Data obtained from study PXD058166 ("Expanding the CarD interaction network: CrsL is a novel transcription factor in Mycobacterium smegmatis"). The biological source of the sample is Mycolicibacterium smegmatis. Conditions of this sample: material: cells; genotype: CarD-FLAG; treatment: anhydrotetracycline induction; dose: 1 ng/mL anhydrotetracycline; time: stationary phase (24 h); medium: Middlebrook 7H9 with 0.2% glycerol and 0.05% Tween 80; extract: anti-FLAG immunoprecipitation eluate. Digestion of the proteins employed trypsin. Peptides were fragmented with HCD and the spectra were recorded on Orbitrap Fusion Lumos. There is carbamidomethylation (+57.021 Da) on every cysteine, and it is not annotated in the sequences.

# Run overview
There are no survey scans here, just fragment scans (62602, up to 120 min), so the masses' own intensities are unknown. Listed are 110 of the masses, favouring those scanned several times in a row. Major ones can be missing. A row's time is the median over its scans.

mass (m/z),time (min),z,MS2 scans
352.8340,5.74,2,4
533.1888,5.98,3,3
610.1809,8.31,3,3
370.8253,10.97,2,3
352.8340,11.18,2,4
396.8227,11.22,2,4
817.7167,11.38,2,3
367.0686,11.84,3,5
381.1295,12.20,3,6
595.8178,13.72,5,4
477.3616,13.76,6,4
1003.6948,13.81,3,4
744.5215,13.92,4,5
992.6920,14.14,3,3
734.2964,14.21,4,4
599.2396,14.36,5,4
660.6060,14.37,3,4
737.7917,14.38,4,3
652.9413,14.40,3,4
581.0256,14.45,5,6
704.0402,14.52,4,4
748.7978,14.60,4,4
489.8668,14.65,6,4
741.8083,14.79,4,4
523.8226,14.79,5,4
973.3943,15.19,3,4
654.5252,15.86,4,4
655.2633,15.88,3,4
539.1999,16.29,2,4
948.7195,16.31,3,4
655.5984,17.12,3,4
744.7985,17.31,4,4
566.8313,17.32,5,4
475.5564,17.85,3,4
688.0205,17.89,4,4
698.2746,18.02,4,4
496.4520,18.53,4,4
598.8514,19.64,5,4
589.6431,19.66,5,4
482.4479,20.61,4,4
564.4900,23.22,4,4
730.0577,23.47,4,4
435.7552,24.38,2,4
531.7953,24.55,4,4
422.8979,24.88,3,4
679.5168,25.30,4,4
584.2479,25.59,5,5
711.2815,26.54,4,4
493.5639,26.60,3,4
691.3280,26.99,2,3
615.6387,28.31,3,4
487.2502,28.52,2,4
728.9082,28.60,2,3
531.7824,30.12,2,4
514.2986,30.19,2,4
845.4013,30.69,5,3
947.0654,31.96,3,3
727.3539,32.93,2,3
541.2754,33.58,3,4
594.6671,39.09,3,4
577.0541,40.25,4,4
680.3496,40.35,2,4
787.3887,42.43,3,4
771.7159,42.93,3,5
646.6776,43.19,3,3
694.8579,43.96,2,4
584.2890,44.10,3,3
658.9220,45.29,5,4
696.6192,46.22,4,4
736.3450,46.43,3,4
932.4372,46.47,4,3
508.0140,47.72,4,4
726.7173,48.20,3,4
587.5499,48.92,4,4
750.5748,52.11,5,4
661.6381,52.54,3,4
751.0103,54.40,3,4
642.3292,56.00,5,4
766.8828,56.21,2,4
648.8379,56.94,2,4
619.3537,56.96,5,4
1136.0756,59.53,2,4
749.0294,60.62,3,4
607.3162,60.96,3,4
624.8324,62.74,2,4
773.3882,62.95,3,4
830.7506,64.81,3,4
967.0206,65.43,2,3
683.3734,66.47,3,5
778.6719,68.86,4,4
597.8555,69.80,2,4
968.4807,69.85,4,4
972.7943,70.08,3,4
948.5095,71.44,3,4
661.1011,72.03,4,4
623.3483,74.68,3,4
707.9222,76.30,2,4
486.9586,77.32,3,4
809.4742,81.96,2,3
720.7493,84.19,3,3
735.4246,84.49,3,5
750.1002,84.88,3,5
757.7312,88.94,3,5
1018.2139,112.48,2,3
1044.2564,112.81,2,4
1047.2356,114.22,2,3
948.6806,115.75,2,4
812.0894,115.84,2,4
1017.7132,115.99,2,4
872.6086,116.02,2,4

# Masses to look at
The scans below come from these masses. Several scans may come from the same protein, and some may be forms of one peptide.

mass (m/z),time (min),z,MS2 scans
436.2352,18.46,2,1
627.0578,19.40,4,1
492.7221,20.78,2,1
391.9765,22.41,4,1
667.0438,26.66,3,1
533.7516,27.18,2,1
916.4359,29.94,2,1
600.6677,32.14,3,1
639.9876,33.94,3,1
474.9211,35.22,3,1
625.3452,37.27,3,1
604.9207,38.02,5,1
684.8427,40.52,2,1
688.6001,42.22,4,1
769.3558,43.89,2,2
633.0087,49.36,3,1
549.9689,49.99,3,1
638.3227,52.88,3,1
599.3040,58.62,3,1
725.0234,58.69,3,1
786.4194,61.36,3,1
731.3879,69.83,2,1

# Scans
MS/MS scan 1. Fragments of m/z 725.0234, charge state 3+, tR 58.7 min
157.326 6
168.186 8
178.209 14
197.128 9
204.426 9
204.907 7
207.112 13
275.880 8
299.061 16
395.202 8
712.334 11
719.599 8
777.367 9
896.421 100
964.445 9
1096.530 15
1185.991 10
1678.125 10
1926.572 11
Call: AYTEIANNSITVPSFFENR
Chance of being right: 0.60
Lower-ranked matches: other [0.40]
Source protein: Sodium/proline symporter (putP, A0R311), if the peptide is right
Peak annotations: 197.13 -> int VP, 207.11 -> a2, 712.33 -> y5, 896.42 -> y7, 964.45 -> b9, 1096.53 -> y9

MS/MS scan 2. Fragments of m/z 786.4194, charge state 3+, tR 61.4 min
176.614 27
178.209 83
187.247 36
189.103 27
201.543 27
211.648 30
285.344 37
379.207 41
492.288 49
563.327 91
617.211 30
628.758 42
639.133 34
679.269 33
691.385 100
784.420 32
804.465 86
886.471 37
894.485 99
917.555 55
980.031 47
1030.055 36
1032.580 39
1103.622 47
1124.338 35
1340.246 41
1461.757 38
Call: GGPSTGLPTKTEQADLLQALFGR
Chance of being right: 0.99
Lower-ranked matches: n/a
Source protein: Pyruvate synthase (MSMEG_4646, A0R171)
Peak annotations: 379.21 -> y3, 492.29 -> y4, 563.33 -> y5, 691.39 -> y6, 804.47 -> y7, 894.49 -> y16²⁺, 917.56 -> y8, 1030.06 -> y19²⁺, 1032.58 -> y9, 1103.62 -> y10, 1461.76 -> y13

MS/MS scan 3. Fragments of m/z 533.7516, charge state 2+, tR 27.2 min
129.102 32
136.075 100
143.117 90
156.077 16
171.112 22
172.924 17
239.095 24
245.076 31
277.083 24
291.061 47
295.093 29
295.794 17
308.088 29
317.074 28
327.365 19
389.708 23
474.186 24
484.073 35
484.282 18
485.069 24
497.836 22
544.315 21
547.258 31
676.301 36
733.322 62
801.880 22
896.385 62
Call: AVYGEGEWR
Chance of being right: 0.99
Lower-ranked matches: n/a
Source protein: NAD dependent epimerase/dehydratase family protein (MSMEG_0386, A0QPG1)
Peak annotations: 136.08 -> Y immonium, 143.12 -> a2, 171.11 -> b2, 547.26 -> y4, 676.30 -> y5, 733.32 -> y6, 896.39 -> y7

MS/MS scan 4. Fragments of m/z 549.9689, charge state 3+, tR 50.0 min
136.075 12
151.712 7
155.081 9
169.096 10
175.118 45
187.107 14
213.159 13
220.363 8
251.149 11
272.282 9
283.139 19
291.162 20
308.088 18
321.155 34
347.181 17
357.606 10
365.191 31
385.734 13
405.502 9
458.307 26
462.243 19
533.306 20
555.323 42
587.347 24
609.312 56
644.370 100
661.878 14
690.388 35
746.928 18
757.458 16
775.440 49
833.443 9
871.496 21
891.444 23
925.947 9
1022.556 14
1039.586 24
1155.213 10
Call: HLNPFPANLGEVLAR
Chance of being right: 0.99
Lower-ranked matches: n/a
Source protein: Pyruvate synthase (MSMEG_4646, A0R171)
Peak annotations: 169.10 -> int PA, 175.12 -> y1, 213.16 -> int VL, 251.15 -> b2, 283.14 -> int PAN, 347.18 -> b3-H2O, 365.19 -> b3, 458.31 -> y4, 462.24 -> b4, 587.35 -> y5, 609.31 -> b5, 644.37 -> y6, 757.46 -> y7, 871.50 -> y8, 891.44 -> b8, 1022.56 -> y10-NH3, 1039.59 -> y10

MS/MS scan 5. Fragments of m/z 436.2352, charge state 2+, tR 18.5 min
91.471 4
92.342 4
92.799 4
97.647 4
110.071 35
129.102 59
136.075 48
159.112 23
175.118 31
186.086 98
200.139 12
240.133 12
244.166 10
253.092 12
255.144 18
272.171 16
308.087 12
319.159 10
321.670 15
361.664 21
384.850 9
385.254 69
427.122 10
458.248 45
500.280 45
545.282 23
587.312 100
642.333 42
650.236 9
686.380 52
Call: ANVSDLPR
Chance of being right: 0.99
Lower-ranked matches: n/a
Source protein: Pyruvate synthase (MSMEG_4646, A0R171)
Peak annotations: 175.12 -> y1, 186.09 -> b2, 255.14 -> y2-NH3, 272.17 -> y2, 385.25 -> y3, 500.28 -> y4, 587.31 -> y5, 686.38 -> y6

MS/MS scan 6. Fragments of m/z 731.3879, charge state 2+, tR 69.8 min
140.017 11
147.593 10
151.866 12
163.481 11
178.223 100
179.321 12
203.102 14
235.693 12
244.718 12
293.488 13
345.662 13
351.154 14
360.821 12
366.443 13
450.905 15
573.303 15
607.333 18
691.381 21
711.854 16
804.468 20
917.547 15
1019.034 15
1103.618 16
Against scan 2, the neutral mass is about 895.48 Da lighter. The peaks in common include scan 2's y6, y7, y8 and y10.
Call: TEQADLLQALFGR
Chance of being right: 0.90
Lower-ranked matches: n/a
Source protein: Pyruvate synthase (MSMEG_4646, A0R171)
Peak annotations: 203.10 -> a2, 607.33 -> y11-H2O²⁺, 691.38 -> y6, 804.47 -> y7, 917.55 -> y8, 1103.62 -> y10

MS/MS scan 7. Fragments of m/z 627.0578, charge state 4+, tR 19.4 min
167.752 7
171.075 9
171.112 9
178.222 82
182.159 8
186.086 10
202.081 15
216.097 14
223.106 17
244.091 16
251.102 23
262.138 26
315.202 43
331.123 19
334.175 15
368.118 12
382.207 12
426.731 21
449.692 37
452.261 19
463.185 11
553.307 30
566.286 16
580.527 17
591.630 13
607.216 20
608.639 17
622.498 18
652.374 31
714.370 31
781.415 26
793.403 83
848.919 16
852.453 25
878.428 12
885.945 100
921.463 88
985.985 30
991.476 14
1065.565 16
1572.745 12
Call: GIYSNEAGQGTGPHAAAAAEVTHPAK
Chance of being right: 0.99
Lower-ranked matches: n/a
Source protein: Amino acid carrier protein (MSMEG_1052, A0QRB1)
Peak annotations: 171.11 -> b2, 186.09 -> int GQ, 202.08 -> int SN, 216.10 -> int GTG, 223.11 -> int YS-CO, 244.09 -> int NE, 251.10 -> int YS, 315.20 -> y3, 331.12 -> int SNE, 334.18 -> b3, 382.21 -> y7-H2O²⁺, 426.73 -> y8²⁺, 452.26 -> y4, 553.31 -> y5, 652.37 -> y6, 714.37 -> y15²⁺, 781.42 -> y7, 793.40 -> y17²⁺, 848.92 -> y18-NH3²⁺, 852.45 -> y8, 885.95 -> y19²⁺, 921.46 -> y20²⁺, 985.99 -> y21²⁺, 1065.57 -> y11

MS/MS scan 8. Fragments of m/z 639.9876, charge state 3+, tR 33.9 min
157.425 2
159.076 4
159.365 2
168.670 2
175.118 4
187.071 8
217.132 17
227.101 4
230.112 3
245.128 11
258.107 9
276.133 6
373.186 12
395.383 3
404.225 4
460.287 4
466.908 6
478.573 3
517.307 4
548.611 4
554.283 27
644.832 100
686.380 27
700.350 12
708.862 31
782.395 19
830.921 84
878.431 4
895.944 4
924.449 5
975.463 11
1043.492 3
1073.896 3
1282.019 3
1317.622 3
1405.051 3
Call: AGEPFQPYARDPETLAR
Chance of being right: 0.90
Lower-ranked matches: n/a
Source protein: Pyruvate synthase (MSMEG_4646, A0R171)
Peak annotations: 159.08 -> int GE-CO, 175.12 -> y1, 187.07 -> int GE, 217.13 -> int PF-CO, 227.10 -> int EP, 230.11 -> a3, 245.13 -> int PF, 258.11 -> b3, 276.13 -> int FQ, 373.19 -> int PFQ, 460.29 -> y4, 554.28 -> y14³⁺, 644.83 -> y11²⁺, 686.38 -> y6, 700.35 -> y12-NH3²⁺, 708.86 -> y12²⁺, 782.40 -> y13²⁺, 830.92 -> y14²⁺

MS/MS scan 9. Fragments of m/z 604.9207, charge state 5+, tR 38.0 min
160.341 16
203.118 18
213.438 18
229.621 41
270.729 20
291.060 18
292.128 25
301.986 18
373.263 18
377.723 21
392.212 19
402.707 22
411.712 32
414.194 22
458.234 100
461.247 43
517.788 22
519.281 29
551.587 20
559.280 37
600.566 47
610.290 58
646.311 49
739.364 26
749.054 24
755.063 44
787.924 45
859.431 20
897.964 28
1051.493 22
Call: LREQGHTVIGVDLKEGEVVSDLSTPEGR
Chance of being right: 0.60
Lower-ranked matches: other [0.40]
Source protein: 3-alpha-hydroxysteroid dehydrogenase (MSMEG_3704, A0QYL7), if the peptide is right
Peak annotations: 229.62 -> y4²⁺, 402.71 -> b7-H2O²⁺, 411.71 -> b7²⁺, 458.23 -> y4, 461.25 -> b8²⁺, 517.79 -> b9²⁺, 559.28 -> y5, 646.31 -> y6

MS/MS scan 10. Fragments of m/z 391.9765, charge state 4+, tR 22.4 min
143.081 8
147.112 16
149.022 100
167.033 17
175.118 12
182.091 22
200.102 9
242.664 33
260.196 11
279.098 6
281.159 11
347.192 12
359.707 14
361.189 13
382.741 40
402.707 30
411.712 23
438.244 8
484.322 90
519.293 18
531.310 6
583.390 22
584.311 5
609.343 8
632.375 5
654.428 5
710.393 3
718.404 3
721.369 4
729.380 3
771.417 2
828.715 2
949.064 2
Call: LREQGHTVIGVDLK
Chance of being right: 0.90
Lower-ranked matches: n/a
Source protein: 3-alpha-hydroxysteroid dehydrogenase (MSMEG_3704, A0QYL7)
Peak annotations: 147.11 -> y1, 260.20 -> y2, 361.19 -> b6²⁺, 402.71 -> b7-H2O²⁺, 411.71 -> b7²⁺, 531.31 -> y5, 584.31 -> b5, 721.37 -> b6

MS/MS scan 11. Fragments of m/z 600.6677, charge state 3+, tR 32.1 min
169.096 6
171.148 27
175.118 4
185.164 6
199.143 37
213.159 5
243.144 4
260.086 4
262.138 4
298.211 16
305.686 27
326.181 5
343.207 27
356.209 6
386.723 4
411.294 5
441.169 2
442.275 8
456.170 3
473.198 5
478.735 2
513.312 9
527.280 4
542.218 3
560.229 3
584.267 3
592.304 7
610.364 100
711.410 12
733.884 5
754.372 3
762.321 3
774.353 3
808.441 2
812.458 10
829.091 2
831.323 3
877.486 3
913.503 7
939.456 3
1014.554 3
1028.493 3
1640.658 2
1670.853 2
Call: VVVLSSNSTTTTPAVPAR
Chance of being right: 0.99
Lower-ranked matches: n/a
Source protein: 3-alpha-hydroxysteroid dehydrogenase (MSMEG_3704, A0QYL7)
Peak annotations: 169.10 -> int PA, 171.15 -> a2, 175.12 -> y1, 185.16 -> int VL-CO, 199.14 -> b2, 213.16 -> int VL, 298.21 -> b3, 305.69 -> y6²⁺, 326.18 -> y3-NH3, 343.21 -> y3, 356.21 -> y7²⁺, 411.29 -> b4, 442.28 -> y4, 513.31 -> y5, 610.36 -> y6, 711.41 -> y7, 812.46 -> y8, 913.50 -> y9, 1014.55 -> y10

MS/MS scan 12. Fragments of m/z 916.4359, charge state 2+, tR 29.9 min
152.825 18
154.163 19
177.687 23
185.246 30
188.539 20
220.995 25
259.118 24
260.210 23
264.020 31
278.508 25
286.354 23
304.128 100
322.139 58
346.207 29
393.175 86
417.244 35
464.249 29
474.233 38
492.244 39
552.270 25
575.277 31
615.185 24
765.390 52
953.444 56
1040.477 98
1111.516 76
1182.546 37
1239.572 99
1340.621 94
Call: GTYAVTGAASGMGYQAAQK
Chance of being right: 0.99
Lower-ranked matches: n/a
Source protein: 3-alpha-hydroxysteroid dehydrogenase (MSMEG_3704, A0QYL7)
Peak annotations: 304.13 -> b3-H2O, 322.14 -> b3, 346.21 -> y3, 393.18 -> b4, 417.24 -> y4, 464.25 -> a5, 474.23 -> b5-H2O, 492.24 -> b5, 575.28 -> b6-H2O, 765.39 -> y7, 953.44 -> y9, 1040.48 -> y10, 1111.52 -> y11, 1182.55 -> y12, 1239.57 -> y13, 1340.62 -> y14

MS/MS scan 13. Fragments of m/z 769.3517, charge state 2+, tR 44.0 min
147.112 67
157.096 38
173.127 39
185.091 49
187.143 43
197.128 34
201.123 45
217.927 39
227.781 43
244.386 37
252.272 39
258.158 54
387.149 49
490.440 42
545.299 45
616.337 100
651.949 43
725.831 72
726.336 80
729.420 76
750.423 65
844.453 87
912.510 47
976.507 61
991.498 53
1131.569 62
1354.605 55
Call: SPSDCFDIAVEAAR
Chance of being right: 0.99
Lower-ranked matches: n/a
Source protein: Pyruvate synthase (MSMEG_4646, A0R171)
Peak annotations: 157.10 -> a2, 185.09 -> b2, 387.15 -> b4, 545.30 -> y5, 616.34 -> y6, 725.83 -> y13²⁺, 726.34 -> y13²⁺ M+1, 729.42 -> y7, 844.45 -> y8

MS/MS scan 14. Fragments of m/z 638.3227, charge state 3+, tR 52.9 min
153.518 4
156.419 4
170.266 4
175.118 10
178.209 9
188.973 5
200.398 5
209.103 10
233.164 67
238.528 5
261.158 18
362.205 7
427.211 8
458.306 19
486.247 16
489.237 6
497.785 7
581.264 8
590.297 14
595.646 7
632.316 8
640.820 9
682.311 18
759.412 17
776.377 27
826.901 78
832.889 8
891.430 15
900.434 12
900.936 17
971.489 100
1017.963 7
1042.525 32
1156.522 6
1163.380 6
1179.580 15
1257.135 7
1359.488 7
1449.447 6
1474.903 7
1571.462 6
Call: LFTGDVTHAPDWDAVLR
Chance of being right: 0.99
Lower-ranked matches: n/a
Source protein: NAD dependent epimerase/dehydratase family protein (MSMEG_0386, A0QPG1)
Peak annotations: 175.12 -> y1, 209.10 -> int HA, 233.16 -> a2, 261.16 -> b2, 362.21 -> b3, 427.21 -> b8-H2O²⁺, 458.31 -> y4, 486.25 -> y8²⁺, 590.30 -> y10²⁺, 632.32 -> parent-H2O³⁺, 640.82 -> y11²⁺, 759.41 -> y6, 776.38 -> y14²⁺, 826.90 -> y15²⁺, 891.43 -> y16-H2O²⁺, 900.43 -> y16²⁺, 900.94 -> y16²⁺ M+1, 971.49 -> y8, 1042.53 -> y9, 1179.58 -> y10

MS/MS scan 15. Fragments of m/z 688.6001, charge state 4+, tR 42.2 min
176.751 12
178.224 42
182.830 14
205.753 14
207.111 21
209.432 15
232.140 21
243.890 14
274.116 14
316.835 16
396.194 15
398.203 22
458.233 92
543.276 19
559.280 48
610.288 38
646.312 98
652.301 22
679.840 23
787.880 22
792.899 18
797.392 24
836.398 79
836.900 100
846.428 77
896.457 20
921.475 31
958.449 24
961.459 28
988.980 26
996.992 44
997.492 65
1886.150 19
Call: EQGHTVIGVDLKEGEVVSDLSTPEGR
Chance of being right: 0.90
Lower-ranked matches: n/a
Source protein: 3-alpha-hydroxysteroid dehydrogenase (MSMEG_3704, A0QYL7)
Peak annotations: 232.14 -> y2, 458.23 -> y4, 559.28 -> y5, 646.31 -> y6, 652.30 -> b6, 792.90 -> y15-H2O²⁺, 846.43 -> b16²⁺, 921.48 -> b9, 961.46 -> y9, 996.99 -> b19²⁺, 997.49 -> b19²⁺ M+1

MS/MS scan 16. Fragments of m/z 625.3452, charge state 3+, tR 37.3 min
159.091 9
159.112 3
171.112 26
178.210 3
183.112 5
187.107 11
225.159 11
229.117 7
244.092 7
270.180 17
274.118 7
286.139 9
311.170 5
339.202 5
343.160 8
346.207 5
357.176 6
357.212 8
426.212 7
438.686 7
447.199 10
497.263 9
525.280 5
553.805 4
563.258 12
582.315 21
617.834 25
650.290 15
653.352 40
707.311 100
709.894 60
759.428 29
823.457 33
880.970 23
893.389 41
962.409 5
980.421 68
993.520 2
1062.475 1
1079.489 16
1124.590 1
Call: LDGAVLAAGLGPGPGAERPR
Chance of being right: 0.99
Lower-ranked matches: n/a
Source protein: 3-alpha-hydroxysteroid dehydrogenase (MSMEG_3704, A0QYL7)
Peak annotations: 229.12 -> b2, 244.09 -> int DGA, 286.14 -> b3, 343.16 -> int DGAV, 357.18 -> b4, 497.26 -> y10²⁺, 553.81 -> y11²⁺, 582.32 -> y12²⁺, 617.83 -> y13²⁺, 653.35 -> y14²⁺, 709.89 -> y15²⁺, 759.43 -> y16²⁺, 823.46 -> y18²⁺, 880.97 -> y19²⁺, 993.52 -> y10

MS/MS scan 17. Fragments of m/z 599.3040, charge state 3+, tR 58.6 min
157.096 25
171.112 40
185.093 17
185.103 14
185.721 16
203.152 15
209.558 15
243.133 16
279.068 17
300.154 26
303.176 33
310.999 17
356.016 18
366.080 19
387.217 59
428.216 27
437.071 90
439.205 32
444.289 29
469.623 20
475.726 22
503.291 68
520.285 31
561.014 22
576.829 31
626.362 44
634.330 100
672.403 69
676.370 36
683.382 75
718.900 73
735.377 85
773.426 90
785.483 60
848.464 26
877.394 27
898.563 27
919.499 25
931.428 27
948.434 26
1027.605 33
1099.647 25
Call: SPSGVSSFQALTMSLAGR
Chance of being right: 0.90
Lower-ranked matches: n/a
Source protein: Amino acid carrier protein (MSMEG_1052, A0QRB1)
Peak annotations: 157.10 -> a2, 185.09 -> b2, 303.18 -> y3, 428.22 -> b5, 503.29 -> y5, 634.33 -> y6, 735.38 -> y7, 848.46 -> y8, 877.39 -> b9, 919.50 -> y9, 948.43 -> b10
Probable co-eluting peptide: VAELLEVVGLR, charge 2, m/z 599.36; its peaks: 171.11 -> b2, 300.15 -> b3, 444.29 -> y4, 672.40 -> y6, 785.48 -> y7, 898.56 -> y8, 1027.61 -> y9

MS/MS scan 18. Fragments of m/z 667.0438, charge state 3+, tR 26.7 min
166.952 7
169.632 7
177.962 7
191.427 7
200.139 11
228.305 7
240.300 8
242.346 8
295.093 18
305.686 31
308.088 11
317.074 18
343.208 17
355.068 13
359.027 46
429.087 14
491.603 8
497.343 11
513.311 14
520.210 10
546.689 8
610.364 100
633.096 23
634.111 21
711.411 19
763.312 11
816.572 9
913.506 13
Compared with scan 11, the neutral mass is about 199.13 Da heavier. The peaks in common include that scan's y3, y5, y6, y6²⁺, y7 and y9. Shifted by that mass: that scan's b3 to 497.34 (b5 here).
Call: AKVVVLSSNSTTTTPAVPAR
Chance of being right: 0.90
Lower-ranked matches: n/a
Source protein: 3-alpha-hydroxysteroid dehydrogenase (MSMEG_3704, A0QYL7)
Peak annotations: 200.14 -> b2, 305.69 -> y6²⁺, 343.21 -> y3, 497.34 -> b5, 513.31 -> y5, 610.36 -> y6, 711.41 -> y7, 913.51 -> y9

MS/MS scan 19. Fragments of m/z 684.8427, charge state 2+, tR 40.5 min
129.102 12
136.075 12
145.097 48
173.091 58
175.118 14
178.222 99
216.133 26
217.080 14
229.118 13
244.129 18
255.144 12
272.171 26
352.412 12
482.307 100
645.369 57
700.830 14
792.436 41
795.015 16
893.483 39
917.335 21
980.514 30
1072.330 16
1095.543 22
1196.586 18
Call: TATDSTFYPLPR
Chance of being right: 0.99
Lower-ranked matches: n/a
Source protein: NAD dependent epimerase/dehydratase family protein (MSMEG_0386, A0QPG1)
Peak annotations: 136.08 -> Y immonium, 145.10 -> a2, 173.09 -> b2, 175.12 -> y1, 217.08 -> int TD, 255.14 -> y2-NH3, 272.17 -> y2, 482.31 -> y4, 645.37 -> y5, 792.44 -> y6, 893.48 -> y7, 980.51 -> y8, 1095.54 -> y9, 1196.59 -> y10

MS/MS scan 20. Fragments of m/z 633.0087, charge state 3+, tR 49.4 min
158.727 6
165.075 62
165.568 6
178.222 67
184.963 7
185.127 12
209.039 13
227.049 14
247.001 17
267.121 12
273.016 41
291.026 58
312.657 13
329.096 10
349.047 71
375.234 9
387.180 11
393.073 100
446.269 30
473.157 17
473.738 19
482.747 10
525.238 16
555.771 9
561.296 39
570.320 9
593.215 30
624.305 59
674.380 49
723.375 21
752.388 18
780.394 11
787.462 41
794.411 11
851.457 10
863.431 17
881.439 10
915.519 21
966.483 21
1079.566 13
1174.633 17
Call: HSSVNVVGTTQLLDALSR
Chance of being right: 0.99
Lower-ranked matches: n/a
Source protein: NAD dependent epimerase/dehydratase family protein (MSMEG_0386, A0QPG1)
Peak annotations: 312.66 -> b6²⁺, 375.23 -> y3, 446.27 -> y4, 482.75 -> b10-H2O²⁺, 525.24 -> b5, 555.77 -> b11²⁺, 561.30 -> y5, 624.31 -> b6, 674.38 -> y6, 723.38 -> b7, 780.39 -> b8, 787.46 -> y7, 863.43 -> b9-H2O, 881.44 -> b9, 915.52 -> y8, 1174.63 -> y11
Probable co-eluting peptide: LALDVEIATYR, charge 2, m/z 632.35; its peaks: 185.13 -> b2, 752.39 -> y6, 851.46 -> y7, 966.48 -> y8, 1079.57 -> y9

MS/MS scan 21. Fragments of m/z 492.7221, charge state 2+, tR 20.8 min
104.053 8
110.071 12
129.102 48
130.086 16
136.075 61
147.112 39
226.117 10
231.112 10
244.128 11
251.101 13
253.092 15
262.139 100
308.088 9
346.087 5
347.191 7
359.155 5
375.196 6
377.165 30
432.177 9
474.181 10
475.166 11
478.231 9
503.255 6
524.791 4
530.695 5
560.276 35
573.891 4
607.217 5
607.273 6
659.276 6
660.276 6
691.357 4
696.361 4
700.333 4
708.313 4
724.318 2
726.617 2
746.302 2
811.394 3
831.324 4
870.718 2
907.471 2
Call: EFTEMAEK
Chance of being right: 0.99
Lower-ranked matches: n/a
Source protein: Sodium/proline symporter (putP, A0R311)
Peak annotations: 104.05 -> M immonium, 129.10 -> y1-H2O, 130.09 -> y1-NH3, 147.11 -> y1, 347.19 -> y3, 478.23 -> y4, 607.27 -> y5

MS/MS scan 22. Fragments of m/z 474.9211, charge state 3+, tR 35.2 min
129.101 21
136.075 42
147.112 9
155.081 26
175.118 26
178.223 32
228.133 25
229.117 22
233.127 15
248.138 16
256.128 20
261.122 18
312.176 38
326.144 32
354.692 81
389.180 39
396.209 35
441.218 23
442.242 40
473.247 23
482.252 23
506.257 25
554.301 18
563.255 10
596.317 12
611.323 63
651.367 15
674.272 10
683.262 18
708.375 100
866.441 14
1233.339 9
Call: QFAIPGTPGLEHR
Chance of being right: 0.99
Lower-ranked matches: n/a
Source protein: Pyruvate synthase (MSMEG_4646, A0R171)
Peak annotations: 155.08 -> int PG, 175.12 -> y1, 248.14 -> a2, 256.13 -> int PGT, 312.18 -> y2, 354.69 -> y6²⁺, 396.21 -> y7-H2O²⁺, 441.22 -> y3, 442.24 -> b4-H2O, 473.25 -> y9-H2O²⁺, 482.25 -> y9²⁺, 554.30 -> y4, 596.32 -> b6-H2O, 611.32 -> y5, 708.38 -> y6, 866.44 -> y8

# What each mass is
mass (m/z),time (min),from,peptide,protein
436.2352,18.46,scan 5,ANVSDLPR,Pyruvate synthase (A0R171)
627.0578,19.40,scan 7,GIYSNEAGQGTGPHAAAAAEVTHPAK,Amino acid carrier protein (A0QRB1)
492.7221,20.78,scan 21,EFTEMAEK,putP
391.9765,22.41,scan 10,LREQGHTVIGVDLK,3-alpha-hydroxysteroid dehydrogenase (A0QYL7)
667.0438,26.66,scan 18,AKVVVLSSNSTTTTPAVPAR,3-alpha-hydroxysteroid dehydrogenase (A0QYL7)
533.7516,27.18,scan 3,AVYGEGEWR,NAD dependent epimerase/dehydratase family protein (A0QPG1)
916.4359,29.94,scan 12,GTYAVTGAASGMGYQAAQK,3-alpha-hydroxysteroid dehydrogenase (A0QYL7)
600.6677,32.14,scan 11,VVVLSSNSTTTTPAVPAR,3-alpha-hydroxysteroid dehydrogenase (A0QYL7)
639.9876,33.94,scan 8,AGEPFQPYARDPETLAR,Pyruvate synthase (A0R171)
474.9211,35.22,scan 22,QFAIPGTPGLEHR,Pyruvate synthase (A0R171)
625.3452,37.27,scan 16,LDGAVLAAGLGPGPGAERPR,3-alpha-hydroxysteroid dehydrogenase (A0QYL7)
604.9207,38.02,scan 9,LREQGHTVIGVDLKEGEVVSDLSTPEGR (uncertain),"3-alpha-hydroxysteroid dehydrogenase (A0QYL7), if the peptide is right"
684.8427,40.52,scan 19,TATDSTFYPLPR,NAD dependent epimerase/dehydratase family protein (A0QPG1)
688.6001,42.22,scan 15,EQGHTVIGVDLKEGEVVSDLSTPEGR,3-alpha-hydroxysteroid dehydrogenase (A0QYL7)
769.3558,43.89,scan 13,SPSDCFDIAVEAAR,Pyruvate synthase (A0R171)
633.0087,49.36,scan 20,HSSVNVVGTTQLLDALSR,NAD dependent epimerase/dehydratase family protein (A0QPG1)
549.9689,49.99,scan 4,HLNPFPANLGEVLAR,Pyruvate synthase (A0R171)
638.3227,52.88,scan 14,LFTGDVTHAPDWDAVLR,NAD dependent epimerase/dehydratase family protein (A0QPG1)
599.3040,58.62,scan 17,SPSGVSSFQALTMSLAGR,Amino acid carrier protein (A0QRB1)
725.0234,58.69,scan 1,AYTEIANNSITVPSFFENR (uncertain),"putP, if the peptide is right"
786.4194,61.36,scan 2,GGPSTGLPTKTEQADLLQALFGR,Pyruvate synthase (A0R171)
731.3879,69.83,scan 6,TEQADLLQALFGR,Pyruvate synthase (A0R171)

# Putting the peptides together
- Scans 2, 4, 5, 6, 8, 13 and 22: 7 peptides of Pyruvate synthase (MSMEG_4646, A0R171). These scans cover residues 101-108, 349-371, 384-397, 439-468 and 551-565 of its 651 residues.
- Scans 3, 14, 19 and 20: 4 peptides of NAD dependent epimerase/dehydratase family protein (MSMEG_0386, A0QPG1). These scans cover residues 74-90, 116-133 and 148-168 of its 377 residues.
- Scans 7 and 17: 2 peptides of Amino acid carrier protein (MSMEG_1052, A0QRB1). These scans cover residues 53-70 and 270-295 of its 514 residues.
- Scans 10, 11, 12, 15, 16 and 18: 6 peptides of 3-alpha-hydroxysteroid dehydrogenase (MSMEG_3704, A0QYL7). These scans cover residues 19-65, 80-99 and 126-145 of its 300 residues. Scan 9 may belong here too.